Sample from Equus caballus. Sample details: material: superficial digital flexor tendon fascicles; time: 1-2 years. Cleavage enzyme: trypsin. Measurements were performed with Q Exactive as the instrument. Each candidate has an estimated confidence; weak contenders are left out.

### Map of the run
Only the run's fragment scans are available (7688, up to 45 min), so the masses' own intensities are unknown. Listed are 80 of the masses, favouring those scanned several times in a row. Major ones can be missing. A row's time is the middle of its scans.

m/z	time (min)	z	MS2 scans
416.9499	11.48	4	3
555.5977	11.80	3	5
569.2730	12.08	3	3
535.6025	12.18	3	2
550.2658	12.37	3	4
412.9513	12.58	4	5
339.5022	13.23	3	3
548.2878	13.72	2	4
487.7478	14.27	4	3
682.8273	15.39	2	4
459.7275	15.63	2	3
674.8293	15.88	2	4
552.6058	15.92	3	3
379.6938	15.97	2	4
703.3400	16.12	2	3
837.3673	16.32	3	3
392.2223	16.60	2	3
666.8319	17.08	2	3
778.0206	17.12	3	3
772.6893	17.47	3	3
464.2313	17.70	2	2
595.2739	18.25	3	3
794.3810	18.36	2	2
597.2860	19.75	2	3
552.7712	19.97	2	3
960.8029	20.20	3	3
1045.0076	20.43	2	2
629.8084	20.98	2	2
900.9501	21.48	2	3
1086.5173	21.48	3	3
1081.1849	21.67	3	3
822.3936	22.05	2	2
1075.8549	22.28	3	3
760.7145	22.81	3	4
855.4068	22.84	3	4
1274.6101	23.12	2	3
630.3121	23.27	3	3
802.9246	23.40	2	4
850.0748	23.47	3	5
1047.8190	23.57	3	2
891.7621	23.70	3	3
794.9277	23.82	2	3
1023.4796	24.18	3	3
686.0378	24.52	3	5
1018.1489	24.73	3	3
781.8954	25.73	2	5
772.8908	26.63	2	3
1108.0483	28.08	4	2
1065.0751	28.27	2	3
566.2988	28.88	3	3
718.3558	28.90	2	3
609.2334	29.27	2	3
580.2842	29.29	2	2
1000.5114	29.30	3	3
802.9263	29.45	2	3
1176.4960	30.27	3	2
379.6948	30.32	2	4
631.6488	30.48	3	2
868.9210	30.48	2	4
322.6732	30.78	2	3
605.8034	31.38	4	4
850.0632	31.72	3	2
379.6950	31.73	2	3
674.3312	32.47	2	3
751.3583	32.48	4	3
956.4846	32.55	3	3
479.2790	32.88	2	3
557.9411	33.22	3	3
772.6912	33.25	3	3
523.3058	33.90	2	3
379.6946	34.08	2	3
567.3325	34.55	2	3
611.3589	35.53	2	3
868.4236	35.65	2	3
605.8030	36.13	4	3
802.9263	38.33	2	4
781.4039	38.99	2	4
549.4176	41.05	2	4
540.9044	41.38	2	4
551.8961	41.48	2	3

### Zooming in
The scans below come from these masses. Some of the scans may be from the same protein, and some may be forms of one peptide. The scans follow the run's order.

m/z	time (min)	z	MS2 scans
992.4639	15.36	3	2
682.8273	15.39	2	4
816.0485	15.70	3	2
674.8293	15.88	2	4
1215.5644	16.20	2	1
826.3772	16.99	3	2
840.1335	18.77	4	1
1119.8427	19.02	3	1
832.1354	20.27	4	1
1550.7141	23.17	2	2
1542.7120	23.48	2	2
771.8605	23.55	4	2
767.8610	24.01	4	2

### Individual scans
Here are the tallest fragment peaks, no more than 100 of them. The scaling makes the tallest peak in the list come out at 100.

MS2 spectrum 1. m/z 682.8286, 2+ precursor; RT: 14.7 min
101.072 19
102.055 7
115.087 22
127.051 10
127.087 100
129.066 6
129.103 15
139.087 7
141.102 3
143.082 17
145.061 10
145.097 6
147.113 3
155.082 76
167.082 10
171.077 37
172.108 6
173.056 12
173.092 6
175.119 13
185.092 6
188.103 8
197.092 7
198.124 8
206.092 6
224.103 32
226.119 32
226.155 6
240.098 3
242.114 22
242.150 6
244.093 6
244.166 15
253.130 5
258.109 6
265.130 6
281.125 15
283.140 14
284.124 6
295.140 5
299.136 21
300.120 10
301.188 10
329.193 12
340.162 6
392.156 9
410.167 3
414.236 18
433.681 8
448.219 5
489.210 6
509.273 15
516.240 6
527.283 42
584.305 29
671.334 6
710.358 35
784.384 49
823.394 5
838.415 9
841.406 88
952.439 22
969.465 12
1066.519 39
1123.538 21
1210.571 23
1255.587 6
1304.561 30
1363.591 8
Interpreted peaks: 147.11 [y(1)], 244.17 [y(2)], 301.19 [y(3)], 414.24 [y(4)], 527.28 [y(5)], 584.31 [y(6)], 671.33 [y(7)], 784.38 [y(8)], 841.41 [y(9)], 969.47 [y(10)], 1066.52 [y(11)], 1123.54 [y(12)], 1210.57 [y(13)], 155.08 [b(2)], 242.11 [b(3)], 299.14 [b(4)], 129.10 [y(1)-H2O], 226.16 [y(2)-H2O], 823.39 [y(9)-H2O], 952.44 [y(10)-NH3], 224.10 [b(3)-H2O], 281.13 [b(4)-H2O], 127.09 [a(2)], 127.05 [int(SG-H2O)], 143.08 [int(GP[Oxidation]-CO)], 145.06 [int(SG)], 167.08 [int(PS-H2O)], 171.08 [int(GP[Oxidation])], 185.09 [int(PS)], 198.12 [int(PQ-CO)], 226.12 [int(PQ)], 240.10 [int(GP[Oxidation]S-H2O)], 258.11 [int(GP[Oxidation]S)], 283.14 [int(GPQ)], 284.12 [int(GP[Oxidation]P[Oxidation])], 340.16 [int(GPQG)], 101.07 [imm. Q]
Assignment: GPSGPQGP[Oxidation]SGP[Oxidation]P[Oxidation]GPK
ID confidence: probable, 90%

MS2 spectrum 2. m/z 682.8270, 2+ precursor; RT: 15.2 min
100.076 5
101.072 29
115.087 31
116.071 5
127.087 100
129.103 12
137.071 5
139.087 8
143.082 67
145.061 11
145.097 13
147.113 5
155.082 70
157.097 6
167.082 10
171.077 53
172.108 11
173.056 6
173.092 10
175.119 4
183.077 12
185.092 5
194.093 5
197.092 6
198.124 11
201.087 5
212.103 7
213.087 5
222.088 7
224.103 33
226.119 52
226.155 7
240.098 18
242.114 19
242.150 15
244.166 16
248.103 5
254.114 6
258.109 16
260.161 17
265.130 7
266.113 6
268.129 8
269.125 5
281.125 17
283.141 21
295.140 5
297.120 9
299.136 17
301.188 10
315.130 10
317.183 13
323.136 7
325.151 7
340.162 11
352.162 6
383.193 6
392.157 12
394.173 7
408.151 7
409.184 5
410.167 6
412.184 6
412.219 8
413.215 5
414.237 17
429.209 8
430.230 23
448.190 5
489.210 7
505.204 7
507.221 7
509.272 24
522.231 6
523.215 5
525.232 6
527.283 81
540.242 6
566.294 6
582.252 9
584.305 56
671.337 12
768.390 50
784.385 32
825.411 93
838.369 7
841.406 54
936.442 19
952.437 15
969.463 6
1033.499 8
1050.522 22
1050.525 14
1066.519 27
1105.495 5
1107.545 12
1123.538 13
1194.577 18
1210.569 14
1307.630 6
Interpreted peaks: 147.11 [y(1)], 260.16 [y(2)], 317.18 [y(3)], 430.23 [y(4)], 527.28 [y(5)], 584.31 [y(6)], 671.34 [y(7)], 768.39 [y(8)], 825.41 [y(9)], 1050.52 [y(11)], 1107.55 [y(12)], 1194.58 [y(13)], 1307.63 [y(14)], 171.08 [b(2)], 258.11 [b(3)], 315.13 [b(4)], 412.18 [b(5)], 540.24 [b(6)], 838.37 [b(10)], 1105.50 [b(13)], 129.10 [y(1)-H2O], 242.15 [y(2)-H2O], 412.22 [y(4)-H2O], 936.44 [y(10)-NH3], 1033.50 [y(11)-NH3], 240.10 [b(3)-H2O], 297.12 [b(4)-H2O], 394.17 [b(5)-H2O], 522.23 [b(6)-H2O], 523.22 [b(6)-NH3], 143.08 [a(2)], 224.10 [int(SGP-H2O)], 242.11 [int(SGP)], 268.13 [int(GPP[Oxidation])], 283.14 [int(GPQ)], 299.14 [int(GPSG)], 325.15 [int(GPP[Oxidation]G)], 340.16 [int(GPQG)], 101.07 [imm. Q]
Assignment: GP[Oxidation]SGPQGPSGPP[Oxidation]GP[Oxidation]K
ID confidence: uncertain, 40%
Alternatives: GPSGP[Oxidation]QGPSGPP[Oxidation]GP[Oxidation]K (outside chance, 25%)

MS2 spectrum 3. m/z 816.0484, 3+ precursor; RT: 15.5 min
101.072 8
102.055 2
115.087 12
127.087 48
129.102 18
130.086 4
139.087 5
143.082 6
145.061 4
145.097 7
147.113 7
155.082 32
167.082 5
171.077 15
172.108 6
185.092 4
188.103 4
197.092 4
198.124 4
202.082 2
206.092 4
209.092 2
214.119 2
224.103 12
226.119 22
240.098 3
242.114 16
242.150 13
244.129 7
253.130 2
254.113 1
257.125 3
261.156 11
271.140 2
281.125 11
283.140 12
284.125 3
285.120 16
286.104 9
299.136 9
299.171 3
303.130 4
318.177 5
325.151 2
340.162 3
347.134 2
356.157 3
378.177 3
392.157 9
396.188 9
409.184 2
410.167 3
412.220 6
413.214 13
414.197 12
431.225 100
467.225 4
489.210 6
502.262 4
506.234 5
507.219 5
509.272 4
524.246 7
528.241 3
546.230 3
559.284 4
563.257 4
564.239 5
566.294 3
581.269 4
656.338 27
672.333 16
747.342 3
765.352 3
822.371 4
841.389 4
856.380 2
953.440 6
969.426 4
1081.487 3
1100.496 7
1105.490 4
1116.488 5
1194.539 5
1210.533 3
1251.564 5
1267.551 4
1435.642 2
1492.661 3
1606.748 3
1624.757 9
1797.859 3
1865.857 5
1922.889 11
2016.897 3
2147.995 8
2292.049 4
Relative to scan 1, the neutral mass is about 1081.48 Da heavier. Shared peaks include scan 1's b(2), b(3), b(4) and y(1). Moved by the same mass: that scan's y(8) to 1865.86 (y(20) here), y(9) to 1922.89 (y(21) here), y(11) to 2148.00 (y(23) here), y(13) to 2292.05 (y(25) here).
Interpreted peaks: 147.11 [y(1)], 261.16 [y(2)], 318.18 [y(3)], 431.23 [y(4)], 502.26 [y(5)], 559.28 [y(6)], 672.33 [y(7)], 1116.49 [y(12)], 1624.76 [y(17)], 841.39 [y(18) 2+], 1865.86 [y(20)], 1922.89 [y(21)], 2148.00 [y(23)], 2292.05 [y(25)], 155.08 [b(2)], 242.11 [b(3)], 299.14 [b(4)], 396.19 [b(5)], 524.25 [b(6)], 581.27 [b(7)], 765.35 [b(9)], 822.37 [b(10)], 1105.49 [b(13)], 129.10 [y(1)-H2O], 130.09 [y(1)-NH3], 244.13 [y(2)-NH3], 413.21 [y(4)-H2O], 414.20 [y(4)-NH3], 1606.75 [y(17)-H2O], 953.44 [y(21)-NH3 2+], 224.10 [b(3)-H2O], 281.13 [b(4)-H2O], 378.18 [b(5)-H2O], 506.23 [b(6)-H2O], 507.22 [b(6)-NH3], 563.26 [b(7)-H2O], 564.24 [b(7)-NH3], 747.34 [b(9)-H2O], 127.09 [a(2)], 214.12 [a(3)], 271.14 [a(4)], 143.08 [int(GP[Oxidation]-CO)], 145.06 [int(SG)], 167.08 [int(PS-H2O)], 171.08 [int(GP[Oxidation])], 185.09 [int(PS)], 198.12 [int(PQ-CO)], 202.08 [int(NS)], 226.12 [int(PQ)], 283.14 [int(GPQ)], 284.13 [int(GP[Oxidation]P[Oxidation])], 285.12 [int(P[Oxidation]GN)], 340.16 [int(GPQG)], 356.16 [int(AP[Oxidation]GN)], 467.23 [int(PSGPQ)], 509.27 [int(P[Oxidation]P[Oxidation]GPK)], 566.29 [int(P[Oxidation]P[Oxidation]GPKG)], 101.07 [imm. Q], 102.06 [imm. E]
Assignment: GPSGPQGPSGP[Oxidation]P[Oxidation]GPKGNSGEP[Oxidation]GAP[Oxidation]GNK
ID confidence: uncertain, 55%
Alternatives: GPSGPQGPSGPP[Oxidation]GP[Oxidation]KGNSGEP[Oxidation]GAP[Oxidation]GNK (outside chance, 15%); GPSGPQGPSGP[Oxidation]P[Oxidation]GP[Oxidation]KGNSGEPGAP[Oxidation]GNK (outside chance, 5%)

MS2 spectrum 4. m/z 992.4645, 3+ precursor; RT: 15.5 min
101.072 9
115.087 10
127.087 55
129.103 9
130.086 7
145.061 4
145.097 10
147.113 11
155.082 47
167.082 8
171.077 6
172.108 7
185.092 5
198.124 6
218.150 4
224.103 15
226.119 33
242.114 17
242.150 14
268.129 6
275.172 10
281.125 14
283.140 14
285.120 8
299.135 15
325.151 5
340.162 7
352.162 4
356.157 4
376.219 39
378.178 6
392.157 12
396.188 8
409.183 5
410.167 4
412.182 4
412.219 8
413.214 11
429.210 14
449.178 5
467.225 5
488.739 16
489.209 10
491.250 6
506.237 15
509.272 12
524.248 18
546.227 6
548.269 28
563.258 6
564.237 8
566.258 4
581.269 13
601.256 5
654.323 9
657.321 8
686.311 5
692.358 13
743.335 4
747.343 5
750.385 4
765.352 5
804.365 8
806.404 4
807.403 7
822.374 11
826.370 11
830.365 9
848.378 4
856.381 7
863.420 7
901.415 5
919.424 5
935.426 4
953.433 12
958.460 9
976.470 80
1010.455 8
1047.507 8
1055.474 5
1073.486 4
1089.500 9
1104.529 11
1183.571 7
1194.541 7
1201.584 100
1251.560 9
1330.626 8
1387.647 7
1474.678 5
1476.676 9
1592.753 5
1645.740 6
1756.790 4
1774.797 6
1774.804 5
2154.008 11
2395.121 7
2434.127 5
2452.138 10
Interpreted peaks: none made
Assignment: no reliable match

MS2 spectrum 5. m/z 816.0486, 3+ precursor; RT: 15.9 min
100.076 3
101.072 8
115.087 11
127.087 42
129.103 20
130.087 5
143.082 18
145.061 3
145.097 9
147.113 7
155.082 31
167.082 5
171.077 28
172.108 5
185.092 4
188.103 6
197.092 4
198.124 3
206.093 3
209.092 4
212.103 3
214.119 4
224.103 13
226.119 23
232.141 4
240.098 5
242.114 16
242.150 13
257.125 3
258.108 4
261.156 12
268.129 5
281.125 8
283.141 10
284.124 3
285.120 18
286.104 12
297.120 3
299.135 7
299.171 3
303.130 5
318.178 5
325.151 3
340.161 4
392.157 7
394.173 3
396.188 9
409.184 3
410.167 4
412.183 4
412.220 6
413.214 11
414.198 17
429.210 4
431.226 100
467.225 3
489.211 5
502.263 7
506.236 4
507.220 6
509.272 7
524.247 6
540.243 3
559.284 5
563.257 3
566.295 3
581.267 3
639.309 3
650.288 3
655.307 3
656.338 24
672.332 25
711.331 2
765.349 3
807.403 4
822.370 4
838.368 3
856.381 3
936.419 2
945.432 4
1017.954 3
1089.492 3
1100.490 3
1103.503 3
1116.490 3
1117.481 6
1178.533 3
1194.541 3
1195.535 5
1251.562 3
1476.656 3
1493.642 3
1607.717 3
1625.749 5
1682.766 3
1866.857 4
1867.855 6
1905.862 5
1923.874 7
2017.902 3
Interpreted peaks: 147.11 [y(1)], 261.16 [y(2)], 318.18 [y(3)], 431.23 [y(4)], 502.26 [y(5)], 559.28 [y(6)], 672.33 [y(7)], 945.43 [y(10)], 1116.49 [y(12)], 155.08 [b(2)], 242.11 [b(3)], 299.14 [b(4)], 396.19 [b(5)], 524.25 [b(6)], 581.27 [b(7)], 765.35 [b(9)], 822.37 [b(10)], 1089.49 [b(13)], 129.10 [y(1)-H2O], 130.09 [y(1)-NH3], 413.21 [y(4)-H2O], 414.20 [y(4)-NH3], 655.31 [y(7)-NH3], 1607.72 [y(17)-NH3], 1905.86 [y(21)-NH3], 224.10 [b(3)-H2O], 281.13 [b(4)-H2O], 506.24 [b(6)-H2O], 507.22 [b(6)-NH3], 563.26 [b(7)-H2O], 127.09 [a(2)], 214.12 [a(3)], 143.08 [int(P[Oxidation]G-CO)], 145.06 [int(SG)], 167.08 [int(PS-H2O)], 171.08 [int(P[Oxidation]G)], 185.09 [int(PS)], 198.12 [int(PQ-CO)], 226.12 [int(PQ)], 242.15 [int(P[Oxidation]K)], 268.13 [int(GPP[Oxidation])], 283.14 [int(GPQ)], 284.12 [int(P[Oxidation]GP[Oxidation])], 285.12 [int(P[Oxidation]GN)], 299.17 [int(GP[Oxidation]K)], 325.15 [int(GPP[Oxidation]G)], 340.16 [int(GPQG)], 412.18 [int(P[Oxidation]GAP[Oxidation]G)], 412.22 [int(P[Oxidation]GP[Oxidation]K)], 467.23 [int(PSGPQ)], 509.27 [int(PP[Oxidation]GP[Oxidation]K)], 566.30 [int(PP[Oxidation]GP[Oxidation]KG)], 101.07 [imm. Q]
Assignment: GPSGPQGPSGPP[Oxidation]GP[Oxidation]KGNSGEP[Oxidation]GAP[Oxidation]GNK
ID confidence: uncertain, 45%
Alternatives: GPSGPQGPSGP[Oxidation]P[Oxidation]GPKGNSGEP[Oxidation]GAP[Oxidation]GNK (outside chance, 15%); GPSGPQGP[Oxidation]SGPP[Oxidation]GPKGNSGEP[Oxidation]GAP[Oxidation]GNK (outside chance, 5%)

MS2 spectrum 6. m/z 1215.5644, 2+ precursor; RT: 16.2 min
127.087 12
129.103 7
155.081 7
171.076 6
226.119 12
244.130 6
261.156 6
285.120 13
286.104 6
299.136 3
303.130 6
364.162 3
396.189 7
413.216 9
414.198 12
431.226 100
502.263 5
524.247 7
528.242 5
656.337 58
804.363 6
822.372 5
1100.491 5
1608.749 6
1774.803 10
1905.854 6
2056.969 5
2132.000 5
Interpreted peaks: 261.16 [y(2)], 431.23 [y(4)], 502.26 [y(5)], 656.34 [y(7)], 1100.49 [y(12)], 2132.00 [y(23)], 155.08 [b(2)], 299.14 [b(4)], 396.19 [b(5)], 524.25 [b(6)], 822.37 [b(10)], 1774.80 [b(20)], 129.10 [y(1)-H2O], 244.13 [y(2)-NH3], 413.22 [y(4)-H2O], 414.20 [y(4)-NH3], 804.36 [b(10)-H2O], 127.09 [a(2)], 171.08 [int(GP[Oxidation])], 226.12 [int(PQ)], 285.12 [int(P[Oxidation]GN)]
Assignment: GPSGPQGPSGP[Oxidation]P[Oxidation]GPKGNSGEPGAP[Oxidation]GNK
ID confidence: outside chance, 20%
Alternatives: GPSGPQGPSGPP[Oxidation]GP[Oxidation]KGNSGEPGAP[Oxidation]GNK (outside chance, 20%)

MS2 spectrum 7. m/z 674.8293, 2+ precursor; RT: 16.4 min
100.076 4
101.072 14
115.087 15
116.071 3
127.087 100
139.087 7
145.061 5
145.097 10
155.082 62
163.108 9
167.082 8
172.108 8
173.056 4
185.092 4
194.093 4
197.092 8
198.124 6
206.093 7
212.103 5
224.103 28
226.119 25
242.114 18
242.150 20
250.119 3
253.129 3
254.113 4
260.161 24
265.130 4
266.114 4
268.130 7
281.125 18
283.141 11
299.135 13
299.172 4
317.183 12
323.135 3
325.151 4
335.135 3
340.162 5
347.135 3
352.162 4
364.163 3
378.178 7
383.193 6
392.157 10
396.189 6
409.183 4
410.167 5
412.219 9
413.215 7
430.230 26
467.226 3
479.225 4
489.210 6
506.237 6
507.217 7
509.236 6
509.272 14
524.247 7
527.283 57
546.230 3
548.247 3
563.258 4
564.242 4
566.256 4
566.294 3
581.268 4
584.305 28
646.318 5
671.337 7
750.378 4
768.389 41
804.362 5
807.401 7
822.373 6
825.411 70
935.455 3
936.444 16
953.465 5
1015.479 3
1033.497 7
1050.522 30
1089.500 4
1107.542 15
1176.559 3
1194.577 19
Relative to scan 1, this peptide measures about 16.00 Da lighter. Shared peaks include scan 1's b(2), b(3), b(4), y(5), y(6) and y(7). Moved by the same mass: scan 1's y(8) to 768.39, y(9) to 825.41, y(10) to 953.47, y(11) to 1050.52, y(12) to 1107.54.
Interpreted peaks: 260.16 [y(2)], 317.18 [y(3)], 430.23 [y(4)], 527.28 [y(5)], 584.31 [y(6)], 671.34 [y(7)], 768.39 [y(8)], 825.41 [y(9)], 953.47 [y(10)], 1050.52 [y(11)], 1107.54 [y(12)], 1194.58 [y(13)], 646.32 [y(14) 2+], 155.08 [b(2)], 242.11 [b(3)], 299.14 [b(4)], 396.19 [b(5)], 524.25 [b(6)], 581.27 [b(7)], 822.37 [b(10)], 1089.50 [b(13)], 242.15 [y(2)-H2O], 299.17 [y(3)-H2O], 412.22 [y(4)-H2O], 750.38 [y(8)-H2O], 807.40 [y(9)-H2O], 935.46 [y(10)-H2O], 936.44 [y(10)-NH3], 1033.50 [y(11)-NH3], 1176.56 [y(13)-H2O], 224.10 [b(3)-H2O], 281.13 [b(4)-H2O], 378.18 [b(5)-H2O], 506.24 [b(6)-H2O], 507.22 [b(6)-NH3], 563.26 [b(7)-H2O], 564.24 [b(7)-NH3], 804.36 [b(10)-H2O], 127.09 [a(2)], 145.06 [int(SG)], 167.08 [int(PS-H2O)], 185.09 [int(PS)], 198.12 [int(PQ-CO)], 226.12 [int(PQ)], 268.13 [int(GPP[Oxidation])], 283.14 [int(GPQ)], 325.15 [int(GPP[Oxidation]G)], 340.16 [int(GPQG)], 467.23 [int(PSGPQ)], 509.24 [int(PSGPP[Oxidation]G)], 101.07 [imm. Q]
Assignment: GPSGPQGPSGPP[Oxidation]GP[Oxidation]K
ID confidence: favoured, 75%

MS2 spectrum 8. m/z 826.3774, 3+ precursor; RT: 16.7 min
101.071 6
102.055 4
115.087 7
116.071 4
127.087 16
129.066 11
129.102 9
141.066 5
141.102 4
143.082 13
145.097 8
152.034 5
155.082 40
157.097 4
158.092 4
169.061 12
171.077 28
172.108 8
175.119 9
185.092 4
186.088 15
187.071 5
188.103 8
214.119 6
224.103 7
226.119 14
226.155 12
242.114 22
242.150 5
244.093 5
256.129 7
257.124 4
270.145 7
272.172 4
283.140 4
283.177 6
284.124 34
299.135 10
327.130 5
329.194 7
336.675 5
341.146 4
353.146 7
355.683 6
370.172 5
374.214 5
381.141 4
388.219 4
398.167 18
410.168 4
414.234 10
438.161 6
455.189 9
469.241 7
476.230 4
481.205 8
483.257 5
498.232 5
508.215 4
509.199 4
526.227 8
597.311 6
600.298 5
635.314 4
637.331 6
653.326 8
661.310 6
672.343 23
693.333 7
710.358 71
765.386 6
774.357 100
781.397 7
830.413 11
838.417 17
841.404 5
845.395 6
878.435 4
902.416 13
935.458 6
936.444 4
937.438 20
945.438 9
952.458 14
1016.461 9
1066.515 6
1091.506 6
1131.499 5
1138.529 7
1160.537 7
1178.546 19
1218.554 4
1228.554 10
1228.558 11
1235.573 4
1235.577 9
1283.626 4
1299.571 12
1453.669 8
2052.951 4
Interpreted peaks: 175.12 [y(1)], 272.17 [y(2)], 329.19 [y(3)], 476.23 [y(4)], 661.31 [y(6)], 774.36 [y(7)], 845.40 [y(8)], 902.42 [y(9)], 1016.46 [y(10)], 1299.57 [y(13)], 244.09 [b(3)], 398.17 [b(5)], 526.23 [b(7)], 937.44 [b(11)], 1091.51 [b(13)], 1178.55 [b(14)], 158.09 [y(1)-NH3], 597.31 [y(6)-CH4SO], 710.36 [y(7)-CH4SO], 781.40 [y(8)-CH4SO], 838.42 [y(9)-CH4SO], 952.46 [y(10)-CH4SO], 1138.53 [y(12)-CH4SO], 1235.58 [y(13)-CH4SO], 508.22 [b(7)-H2O], 1160.54 [b(14)-H2O], 370.17 [a(5)], 498.23 [a(7)], 224.10 [int(PGS-H2O)], 226.12 [int(AGP)], 242.11 [int(PGS)], 283.14 [int(GPAG)], 283.18 [int(GPK)], 284.12 [int(GEP)], 299.14 [int(P[Oxidation]GQ)], 341.15 [int(DAGP)], 455.19 [int(PGENG)], 101.07 [imm. Q], 102.06 [imm. E]
Assignment: GDAGPAGPKGEPGSPGENGAP[Oxidation]GQM[Oxidation]GPR
ID confidence: probable, 90%

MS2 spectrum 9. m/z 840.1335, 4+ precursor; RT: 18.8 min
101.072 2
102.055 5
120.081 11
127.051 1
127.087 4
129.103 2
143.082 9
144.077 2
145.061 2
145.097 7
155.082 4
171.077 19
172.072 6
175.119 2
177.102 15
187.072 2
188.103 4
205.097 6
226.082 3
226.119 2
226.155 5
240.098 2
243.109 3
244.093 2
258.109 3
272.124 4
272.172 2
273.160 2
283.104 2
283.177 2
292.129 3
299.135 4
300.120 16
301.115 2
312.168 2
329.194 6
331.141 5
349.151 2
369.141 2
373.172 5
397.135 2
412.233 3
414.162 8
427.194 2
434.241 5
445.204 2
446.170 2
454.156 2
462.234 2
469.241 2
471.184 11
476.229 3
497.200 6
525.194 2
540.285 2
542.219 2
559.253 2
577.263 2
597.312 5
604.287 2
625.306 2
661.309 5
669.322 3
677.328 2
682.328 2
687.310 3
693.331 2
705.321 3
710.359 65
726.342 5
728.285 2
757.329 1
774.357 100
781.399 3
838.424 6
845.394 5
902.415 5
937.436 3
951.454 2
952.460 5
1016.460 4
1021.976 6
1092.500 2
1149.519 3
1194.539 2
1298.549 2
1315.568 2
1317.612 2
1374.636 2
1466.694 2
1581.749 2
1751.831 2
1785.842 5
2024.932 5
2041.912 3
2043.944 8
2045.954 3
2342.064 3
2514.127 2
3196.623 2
Interpreted peaks: none made
Assignment: no peptide assigned

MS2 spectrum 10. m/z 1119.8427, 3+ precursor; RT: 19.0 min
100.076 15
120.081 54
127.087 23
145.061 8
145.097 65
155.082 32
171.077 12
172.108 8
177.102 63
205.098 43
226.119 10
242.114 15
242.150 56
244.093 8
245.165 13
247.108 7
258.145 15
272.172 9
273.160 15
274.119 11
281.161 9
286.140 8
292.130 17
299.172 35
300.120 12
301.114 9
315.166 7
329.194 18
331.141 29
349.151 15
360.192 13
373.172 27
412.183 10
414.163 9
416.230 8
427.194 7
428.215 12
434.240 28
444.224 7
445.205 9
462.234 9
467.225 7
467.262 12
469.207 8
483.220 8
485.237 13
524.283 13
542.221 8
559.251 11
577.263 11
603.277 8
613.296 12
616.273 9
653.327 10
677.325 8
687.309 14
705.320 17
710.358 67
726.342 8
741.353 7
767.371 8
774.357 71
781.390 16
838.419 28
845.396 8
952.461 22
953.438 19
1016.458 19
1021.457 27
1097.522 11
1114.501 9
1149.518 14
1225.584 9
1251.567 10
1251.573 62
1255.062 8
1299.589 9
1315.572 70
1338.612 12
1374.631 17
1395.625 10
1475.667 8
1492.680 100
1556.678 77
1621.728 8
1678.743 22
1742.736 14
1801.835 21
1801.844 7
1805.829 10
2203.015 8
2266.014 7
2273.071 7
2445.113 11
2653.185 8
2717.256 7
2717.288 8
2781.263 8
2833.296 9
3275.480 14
Interpreted peaks: none made
Assignment: none found

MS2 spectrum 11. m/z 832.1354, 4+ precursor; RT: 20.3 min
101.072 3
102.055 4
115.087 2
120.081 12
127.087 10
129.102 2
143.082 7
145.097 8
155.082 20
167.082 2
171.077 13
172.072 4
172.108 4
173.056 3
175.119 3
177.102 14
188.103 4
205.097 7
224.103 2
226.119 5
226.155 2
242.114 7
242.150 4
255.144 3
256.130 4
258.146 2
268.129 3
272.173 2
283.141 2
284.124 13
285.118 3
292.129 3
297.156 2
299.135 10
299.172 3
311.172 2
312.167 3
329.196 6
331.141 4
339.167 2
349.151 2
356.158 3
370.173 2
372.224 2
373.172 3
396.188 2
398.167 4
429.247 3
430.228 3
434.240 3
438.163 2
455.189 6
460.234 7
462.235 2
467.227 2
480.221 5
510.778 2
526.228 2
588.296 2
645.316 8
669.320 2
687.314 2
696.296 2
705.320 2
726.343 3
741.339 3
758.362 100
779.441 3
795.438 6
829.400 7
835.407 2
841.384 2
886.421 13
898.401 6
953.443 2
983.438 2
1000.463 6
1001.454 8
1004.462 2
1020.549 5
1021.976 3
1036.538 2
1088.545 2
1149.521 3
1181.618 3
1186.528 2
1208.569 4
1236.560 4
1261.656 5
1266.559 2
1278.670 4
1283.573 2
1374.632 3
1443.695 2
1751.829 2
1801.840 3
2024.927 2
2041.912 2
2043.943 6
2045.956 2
Interpreted peaks: 175.12 [y(1)], 272.17 [y(2)], 329.20 [y(3)], 460.23 [y(4)], 588.30 [y(5)], 645.32 [y(6)], 758.36 [y(7)], 829.40 [y(8)], 886.42 [y(9)], 1000.46 [y(10)], 1186.53 [y(12)], 1283.57 [y(13)], 205.10 [b(2)], 292.13 [b(3)], 349.15 [b(4)], 462.24 [b(5)], 705.32 [b(8)], 1374.63 [b(16)], 1021.98 [b(23) 2+], 255.14 [y(2)-NH3], 312.17 [y(3)-NH3], 741.34 [y(7)-NH3], 983.44 [y(10)-NH3], 1266.56 [y(13)-NH3], 331.14 [b(4)-H2O], 687.31 [b(8)-H2O], 2024.93 [b(23)-H2O], 177.10 [a(2)], 434.24 [a(5)], 127.09 [int(GP-CO)], 143.08 [int(GP[Oxidation]-CO)], 155.08 [int(GP)], 171.08 [int(GP[Oxidation])], 172.07 [int(NG)], 173.06 [int(DG)], 226.12 [int(AGP)], 226.16 [int(PK)], 242.11 [int(AGP[Oxidation])], 258.15 [int(SGL)], 284.12 [int(PGE)], 299.14 [int(P[Oxidation]GQ)], 339.17 [int(P[Oxidation]AGP)], 356.16 [int(NGAP[Oxidation])], 370.17 [int(AP[Oxidation]GQ)], 373.17 [int(SGLD)], 398.17 [int(PGEN)], 455.19 [int(PGENG)], 526.23 [int(PGENGA)], 101.07 [imm. Q], 102.06 [imm. E], 120.08 [imm. F]
Assignment: GFSGLDGAKGDAGP[Oxidation]AGPKGEP[Oxidation]GSPGENGAP[Oxidation]GQMGPR
ID confidence: outside chance, 20%
Alternatives: GFSGLDGAKGDAGP[Oxidation]AGP[Oxidation]KGEPGSPGENGAP[Oxidation]GQMGPR (outside chance, 15%)

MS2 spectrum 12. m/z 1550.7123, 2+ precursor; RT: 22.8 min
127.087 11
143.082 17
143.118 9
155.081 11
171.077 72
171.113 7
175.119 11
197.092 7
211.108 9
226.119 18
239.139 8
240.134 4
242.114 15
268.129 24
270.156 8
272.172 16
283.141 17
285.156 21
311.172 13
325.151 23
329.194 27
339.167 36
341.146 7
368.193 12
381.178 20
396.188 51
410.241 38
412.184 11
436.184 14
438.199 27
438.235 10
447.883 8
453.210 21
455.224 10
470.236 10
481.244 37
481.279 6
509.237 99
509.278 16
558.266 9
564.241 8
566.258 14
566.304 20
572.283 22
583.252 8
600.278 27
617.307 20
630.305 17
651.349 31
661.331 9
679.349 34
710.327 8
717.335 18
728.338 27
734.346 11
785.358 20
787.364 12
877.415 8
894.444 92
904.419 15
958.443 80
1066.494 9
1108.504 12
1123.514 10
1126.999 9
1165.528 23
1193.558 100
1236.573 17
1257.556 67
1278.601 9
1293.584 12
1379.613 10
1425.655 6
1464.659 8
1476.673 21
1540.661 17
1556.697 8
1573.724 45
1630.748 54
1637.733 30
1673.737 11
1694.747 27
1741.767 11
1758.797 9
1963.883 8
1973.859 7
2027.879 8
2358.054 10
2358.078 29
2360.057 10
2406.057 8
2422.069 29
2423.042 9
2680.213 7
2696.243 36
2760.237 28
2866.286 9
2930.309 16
Interpreted peaks: 175.12 [y(1)], 272.17 [y(2)], 329.19 [y(3)], 630.31 [y(6)], 717.34 [y(7)], 958.44 [y(10)], 1257.56 [y(13)], 1540.66 [y(16)], 1637.73 [y(17)], 1694.75 [y(18)], 2422.07 [y(25)], 2760.24 [y(29)], 2930.31 [y(31)], 171.11 [b(2)], 438.24 [b(5)], 679.35 [b(8)], 661.33 [b(8)-H2O], 143.12 [a(2)], 410.24 [a(5)], 651.35 [a(8)], 242.11 [int(P[Oxidation]GA)], 268.13 [int(P[Oxidation]GP)], 283.14 [int(GPQ)], 325.15 [int(GPP[Oxidation]G)], 339.17 [int(PP[Oxidation]GA)], 381.18 [int(P[Oxidation]GPP[Oxidation])], 396.19 [int(P[Oxidation]GPQ)], 412.18 [int(P[Oxidation]GAP[Oxidation]G)], 438.20 [int(P[Oxidation]GPP[Oxidation]G)], 453.21 [int(P[Oxidation]GPQG)], 509.24 [int(P[Oxidation]GPP[Oxidation]GA)], 558.27 [int(PQGFQ)], 600.28 [int(P[Oxidation]GPQGF)]
Assignment: GLP[Oxidation]GPP[Oxidation]GAP[Oxidation]GPQGFQGPPGEP[Oxidation]GEP[Oxidation]GASGP[Oxidation]MGPR
ID confidence: outside chance, 20%
Alternatives: GLP[Oxidation]GPP[Oxidation]GAP[Oxidation]GPQGFQGPPGEP[Oxidation]GEP[Oxidation]GASGPM[Oxidation]GPR (outside chance, 20%)

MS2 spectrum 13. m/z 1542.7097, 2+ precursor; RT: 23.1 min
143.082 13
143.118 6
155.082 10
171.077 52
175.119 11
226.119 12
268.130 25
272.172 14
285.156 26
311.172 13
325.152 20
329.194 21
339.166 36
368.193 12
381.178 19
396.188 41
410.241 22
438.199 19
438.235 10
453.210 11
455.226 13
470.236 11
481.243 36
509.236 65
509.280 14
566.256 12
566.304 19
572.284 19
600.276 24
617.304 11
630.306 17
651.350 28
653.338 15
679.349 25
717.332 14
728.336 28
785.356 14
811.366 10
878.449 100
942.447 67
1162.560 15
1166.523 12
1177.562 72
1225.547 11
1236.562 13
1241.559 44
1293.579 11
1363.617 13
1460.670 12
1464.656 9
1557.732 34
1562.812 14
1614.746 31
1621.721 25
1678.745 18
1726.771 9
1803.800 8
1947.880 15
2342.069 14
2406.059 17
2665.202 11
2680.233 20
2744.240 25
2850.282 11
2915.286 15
Interpreted peaks: 175.12 [y(1)], 272.17 [y(2)], 329.19 [y(3)], 630.31 [y(6)], 717.33 [y(7)], 942.45 [y(10)], 1241.56 [y(13)], 1621.72 [y(17)], 811.37 [y(17) 2+], 1678.75 [y(18)], 2406.06 [y(25)], 2744.24 [y(29)], 438.24 [b(5)], 679.35 [b(8)], 1363.62 [y(29)-H2O 2+], 143.12 [a(2)], 410.24 [a(5)], 651.35 [a(8)], 226.12 [int(PGA)], 268.13 [int(P[Oxidation]GP)], 325.15 [int(GPP[Oxidation]G)], 339.17 [int(PP[Oxidation]GA)], 381.18 [int(P[Oxidation]GPP[Oxidation])], 396.19 [int(P[Oxidation]GPQ)], 438.20 [int(P[Oxidation]GPP[Oxidation]G)], 453.21 [int(P[Oxidation]GPQG)], 509.24 [int(P[Oxidation]GPP[Oxidation]GA)], 600.28 [int(P[Oxidation]GPQGF)]
Assignment: GLP[Oxidation]GPP[Oxidation]GAP[Oxidation]GPQGFQGPPGEP[Oxidation]GEPGASGP[Oxidation]MGPR
ID confidence: outside chance, 20%
Alternatives: GLP[Oxidation]GPP[Oxidation]GAP[Oxidation]GPQGFQGPPGEP[Oxidation]GEPGASGPM[Oxidation]GPR (outside chance, 20%)

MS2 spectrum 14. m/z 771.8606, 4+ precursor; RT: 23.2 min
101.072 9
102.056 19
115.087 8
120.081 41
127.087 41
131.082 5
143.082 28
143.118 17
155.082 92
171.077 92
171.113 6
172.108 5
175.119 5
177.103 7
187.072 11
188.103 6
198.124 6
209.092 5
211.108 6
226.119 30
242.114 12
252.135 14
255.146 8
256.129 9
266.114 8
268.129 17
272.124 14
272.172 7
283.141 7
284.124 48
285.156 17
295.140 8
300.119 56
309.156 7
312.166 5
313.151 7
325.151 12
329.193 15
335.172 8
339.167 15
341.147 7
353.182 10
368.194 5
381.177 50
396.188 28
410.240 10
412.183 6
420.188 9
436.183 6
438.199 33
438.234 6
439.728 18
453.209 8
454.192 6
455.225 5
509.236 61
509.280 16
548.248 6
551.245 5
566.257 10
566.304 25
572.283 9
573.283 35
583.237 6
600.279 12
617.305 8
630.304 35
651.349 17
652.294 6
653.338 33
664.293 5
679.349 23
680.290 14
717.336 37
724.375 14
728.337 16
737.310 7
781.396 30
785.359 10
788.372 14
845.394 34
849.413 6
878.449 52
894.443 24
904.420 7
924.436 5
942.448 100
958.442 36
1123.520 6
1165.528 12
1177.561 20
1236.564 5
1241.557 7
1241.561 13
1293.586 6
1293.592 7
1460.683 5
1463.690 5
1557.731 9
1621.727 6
Interpreted peaks: 175.12 [y(1)], 272.17 [y(2)], 329.19 [y(3)], 573.28 [y(5)], 630.30 [y(6)], 717.34 [y(7)], 788.37 [y(8)], 845.39 [y(9)], 942.45 [y(10)], 1241.56 [y(13)], 1621.73 [y(17)], 171.11 [b(2)], 438.23 [b(5)], 849.41 [b(10)], 1463.69 [b(16)], 255.15 [y(2)-NH3], 312.17 [y(3)-NH3], 924.44 [y(10)-H2O], 143.12 [a(2)], 410.24 [a(5)], 226.12 [int(PGA)], 242.11 [int(P[Oxidation]GA)], 252.14 [int(GPP)], 266.11 [int(PGE-H2O)], 268.13 [int(P[Oxidation]GP)], 283.14 [int(GPQ)], 284.12 [int(PGE)], 300.12 [int(GEP[Oxidation])], 309.16 [int(GPPG)], 313.15 [int(PGAS)], 325.15 [int(GPP[Oxidation]G)], 339.17 [int(PP[Oxidation]GA)], 341.15 [int(GEPG)], 381.18 [int(P[Oxidation]GPP[Oxidation])], 396.19 [int(P[Oxidation]GPQ)], 412.18 [int(P[Oxidation]GAP[Oxidation]G)], 438.20 [int(P[Oxidation]GPP[Oxidation]G)], 453.21 [int(P[Oxidation]GPQG)], 454.19 [int(PGEP[Oxidation]G)], 509.24 [int(P[Oxidation]GPP[Oxidation]GA)], 551.25 [int(PPGEP[Oxidation]G)], 583.24 [int(PGEP[Oxidation]GE)], 600.28 [int(P[Oxidation]GPQGF)], 101.07 [imm. Q], 102.06 [imm. E], 120.08 [imm. F]
Assignment: GLP[Oxidation]GPP[Oxidation]GAP[Oxidation]GPQGFQGPPGEP[Oxidation]GEPGASGP[Oxidation]MGPR
ID confidence: outside chance, 20%
Alternatives: GLP[Oxidation]GPP[Oxidation]GAP[Oxidation]GPQGFQGPPGEP[Oxidation]GEPGASGPM[Oxidation]GPR (outside chance, 10%)

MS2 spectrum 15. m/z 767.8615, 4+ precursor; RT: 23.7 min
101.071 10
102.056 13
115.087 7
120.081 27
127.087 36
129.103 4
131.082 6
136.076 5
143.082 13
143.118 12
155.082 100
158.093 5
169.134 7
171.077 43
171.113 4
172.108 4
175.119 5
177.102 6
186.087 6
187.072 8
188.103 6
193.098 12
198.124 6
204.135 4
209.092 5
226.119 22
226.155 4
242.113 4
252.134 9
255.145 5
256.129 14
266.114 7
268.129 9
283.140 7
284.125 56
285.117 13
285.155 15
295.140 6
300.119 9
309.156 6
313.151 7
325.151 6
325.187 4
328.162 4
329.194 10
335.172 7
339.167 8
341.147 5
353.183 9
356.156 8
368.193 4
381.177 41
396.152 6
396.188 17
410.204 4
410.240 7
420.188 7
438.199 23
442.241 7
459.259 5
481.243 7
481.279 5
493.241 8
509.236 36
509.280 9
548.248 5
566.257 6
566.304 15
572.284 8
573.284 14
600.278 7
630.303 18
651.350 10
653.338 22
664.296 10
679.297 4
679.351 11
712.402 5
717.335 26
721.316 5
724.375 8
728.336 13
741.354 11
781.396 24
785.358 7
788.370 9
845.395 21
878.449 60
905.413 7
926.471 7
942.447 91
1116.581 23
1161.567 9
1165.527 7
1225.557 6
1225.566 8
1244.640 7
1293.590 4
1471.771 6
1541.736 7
Interpreted peaks: 175.12 [y(1)], 329.19 [y(3)], 573.28 [y(5)], 630.30 [y(6)], 717.34 [y(7)], 788.37 [y(8)], 845.40 [y(9)], 942.45 [y(10)], 1225.57 [y(13)], 171.11 [b(2)], 158.09 [y(1)-NH3], 255.15 [y(2)-NH3], 509.28 [y(5)-CH4SO], 566.30 [y(6)-CH4SO], 653.34 [y(7)-CH4SO], 724.38 [y(8)-CH4SO], 781.40 [y(9)-CH4SO], 878.45 [y(10)-CH4SO], 1161.57 [y(13)-CH4SO], 1541.74 [y(17)-CH4SO], 143.12 [a(2)], 226.12 [int(PGA)], 242.11 [int(P[Oxidation]GA)], 252.13 [int(GPP)], 266.11 [int(PGE-H2O)], 268.13 [int(P[Oxidation]GP)], 283.14 [int(GPQ)], 284.13 [int(PGE)], 309.16 [int(GPPG)], 313.15 [int(PGAS)], 325.15 [int(GPP[Oxidation]G)], 339.17 [int(PP[Oxidation]GA)], 341.15 [int(GEPG)], 381.18 [int(P[Oxidation]GPP[Oxidation])], 396.19 [int(P[Oxidation]GPQ)], 438.20 [int(P[Oxidation]GPP[Oxidation]G)], 509.24 [int(P[Oxidation]GPP[Oxidation]GA)], 600.28 [int(P[Oxidation]GPQGF)], 101.07 [imm. Q], 102.06 [imm. E], 120.08 [imm. F]
Assignment: GLP[Oxidation]GPP[Oxidation]GAP[Oxidation]GPQGFQGPPGEPGEPGASGPM[Oxidation]GPR
ID confidence: outside chance, 20%
Alternatives: GLPGPP[Oxidation]GAP[Oxidation]GPQGFQGPP[Oxidation]GEPGEPGASGPM[Oxidation]GPR (outside chance, 5%)

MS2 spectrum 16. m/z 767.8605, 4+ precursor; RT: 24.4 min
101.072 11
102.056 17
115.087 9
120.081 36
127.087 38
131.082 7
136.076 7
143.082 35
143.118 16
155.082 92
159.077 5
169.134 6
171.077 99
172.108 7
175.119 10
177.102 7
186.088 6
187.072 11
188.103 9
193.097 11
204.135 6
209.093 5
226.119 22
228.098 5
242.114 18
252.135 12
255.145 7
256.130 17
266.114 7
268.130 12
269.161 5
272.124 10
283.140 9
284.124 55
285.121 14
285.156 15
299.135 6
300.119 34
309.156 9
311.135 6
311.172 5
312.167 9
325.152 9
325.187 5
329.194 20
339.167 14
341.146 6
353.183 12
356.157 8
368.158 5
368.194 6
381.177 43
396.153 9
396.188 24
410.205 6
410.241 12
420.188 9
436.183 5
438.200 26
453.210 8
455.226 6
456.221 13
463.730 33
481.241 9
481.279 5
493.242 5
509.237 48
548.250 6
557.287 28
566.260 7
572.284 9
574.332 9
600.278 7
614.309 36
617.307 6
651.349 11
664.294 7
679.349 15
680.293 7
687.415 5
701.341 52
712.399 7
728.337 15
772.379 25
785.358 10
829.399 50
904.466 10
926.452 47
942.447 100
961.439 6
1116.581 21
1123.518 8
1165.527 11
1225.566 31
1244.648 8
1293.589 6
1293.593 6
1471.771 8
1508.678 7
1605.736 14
Interpreted peaks: 175.12 [y(1)], 329.19 [y(3)], 557.29 [y(5)], 614.31 [y(6)], 701.34 [y(7)], 772.38 [y(8)], 829.40 [y(9)], 926.45 [y(10)], 463.73 [y(10) 2+], 1225.57 [y(13)], 1508.68 [y(16)], 1605.74 [y(17)], 679.35 [b(8)], 255.15 [y(2)-NH3], 312.17 [y(3)-NH3], 548.25 [y(12)-NH3 2+], 143.12 [a(2)], 651.35 [a(8)], 226.12 [int(PGA)], 242.11 [int(P[Oxidation]GA)], 252.14 [int(GPP)], 266.11 [int(PGE-H2O)], 268.13 [int(P[Oxidation]GP)], 283.14 [int(GPQ)], 284.12 [int(PGE)], 299.14 [int(GAP[Oxidation]G)], 300.12 [int(GEP[Oxidation])], 309.16 [int(GPPG)], 325.15 [int(GPP[Oxidation]G)], 339.17 [int(PP[Oxidation]GA)], 341.15 [int(GEPG)], 381.18 [int(P[Oxidation]GPP[Oxidation])], 396.19 [int(P[Oxidation]GPQ)], 438.20 [int(P[Oxidation]GPP[Oxidation]G)], 453.21 [int(P[Oxidation]GPQG)], 509.24 [int(P[Oxidation]GPP[Oxidation]GA)], 600.28 [int(P[Oxidation]GPQGF)], 101.07 [imm. Q], 102.06 [imm. E], 120.08 [imm. F]
Assignment: GLP[Oxidation]GPP[Oxidation]GAP[Oxidation]GPQGFQGPPGEP[Oxidation]GEPGASGPMGPR
ID confidence: outside chance, 20%
Alternatives: GLPGP[Oxidation]P[Oxidation]GAP[Oxidation]GPQGFQGPPGEP[Oxidation]GEPGASGPMGPR (outside chance, 10%)

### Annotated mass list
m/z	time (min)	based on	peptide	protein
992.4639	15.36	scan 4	not assigned	-
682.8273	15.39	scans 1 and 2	GPSGPQGP[Oxidation]SGP[Oxidation]P[Oxidation]GPK	COL1A1
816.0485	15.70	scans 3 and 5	GPSGPQGPSGP[Oxidation]P[Oxidation]GPKGNSGEP[Oxidation]GAP[Oxidation]GNK (uncertain)	COL1A1, if the peptide is right
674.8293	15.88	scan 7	GPSGPQGPSGPP[Oxidation]GP[Oxidation]K (uncertain)	COL1A1, if the peptide is right
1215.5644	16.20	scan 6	GPSGPQGPSGP[Oxidation]P[Oxidation]GPKGNSGEPGAP[Oxidation]GNK (only a guess)	COL1A1, if the peptide is right
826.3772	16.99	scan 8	GDAGPAGPKGEPGSPGENGAP[Oxidation]GQM[Oxidation]GPR	COL1A1
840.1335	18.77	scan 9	not assigned	-
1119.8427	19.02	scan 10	not assigned	-
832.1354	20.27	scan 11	GFSGLDGAKGDAGP[Oxidation]AGPKGEP[Oxidation]GSPGENGAP[Oxidation]GQMGPR (only a guess)	COL1A1, if the peptide is right
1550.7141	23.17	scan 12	GLP[Oxidation]GPP[Oxidation]GAP[Oxidation]GPQGFQGPPGEP[Oxidation]GEP[Oxidation]GASGP[Oxidation]MGPR (only a guess)	COL1A1, if the peptide is right
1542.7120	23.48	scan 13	GLP[Oxidation]GPP[Oxidation]GAP[Oxidation]GPQGFQGPPGEP[Oxidation]GEPGASGP[Oxidation]MGPR (only a guess)	COL1A1, if the peptide is right
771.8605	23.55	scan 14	GLP[Oxidation]GPP[Oxidation]GAP[Oxidation]GPQGFQGPPGEP[Oxidation]GEPGASGP[Oxidation]MGPR (only a guess)	COL1A1, if the peptide is right
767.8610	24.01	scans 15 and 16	GLP[Oxidation]GPP[Oxidation]GAP[Oxidation]GPQGFQGPPGEPGEPGASGPM[Oxidation]GPR (only a guess)	COL1A1, if the peptide is right

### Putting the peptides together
- Scans 1 and 8: 2 peptides of Collagen type I alpha 1 chain (COL1A1, A0A9L0RB71). These scans cover residues 269-295 and 407-421 of its 1455 residues. Scans 2, 3, 5, 6, 7, 11, 12, 13, 14, 15 and 16 may belong here too.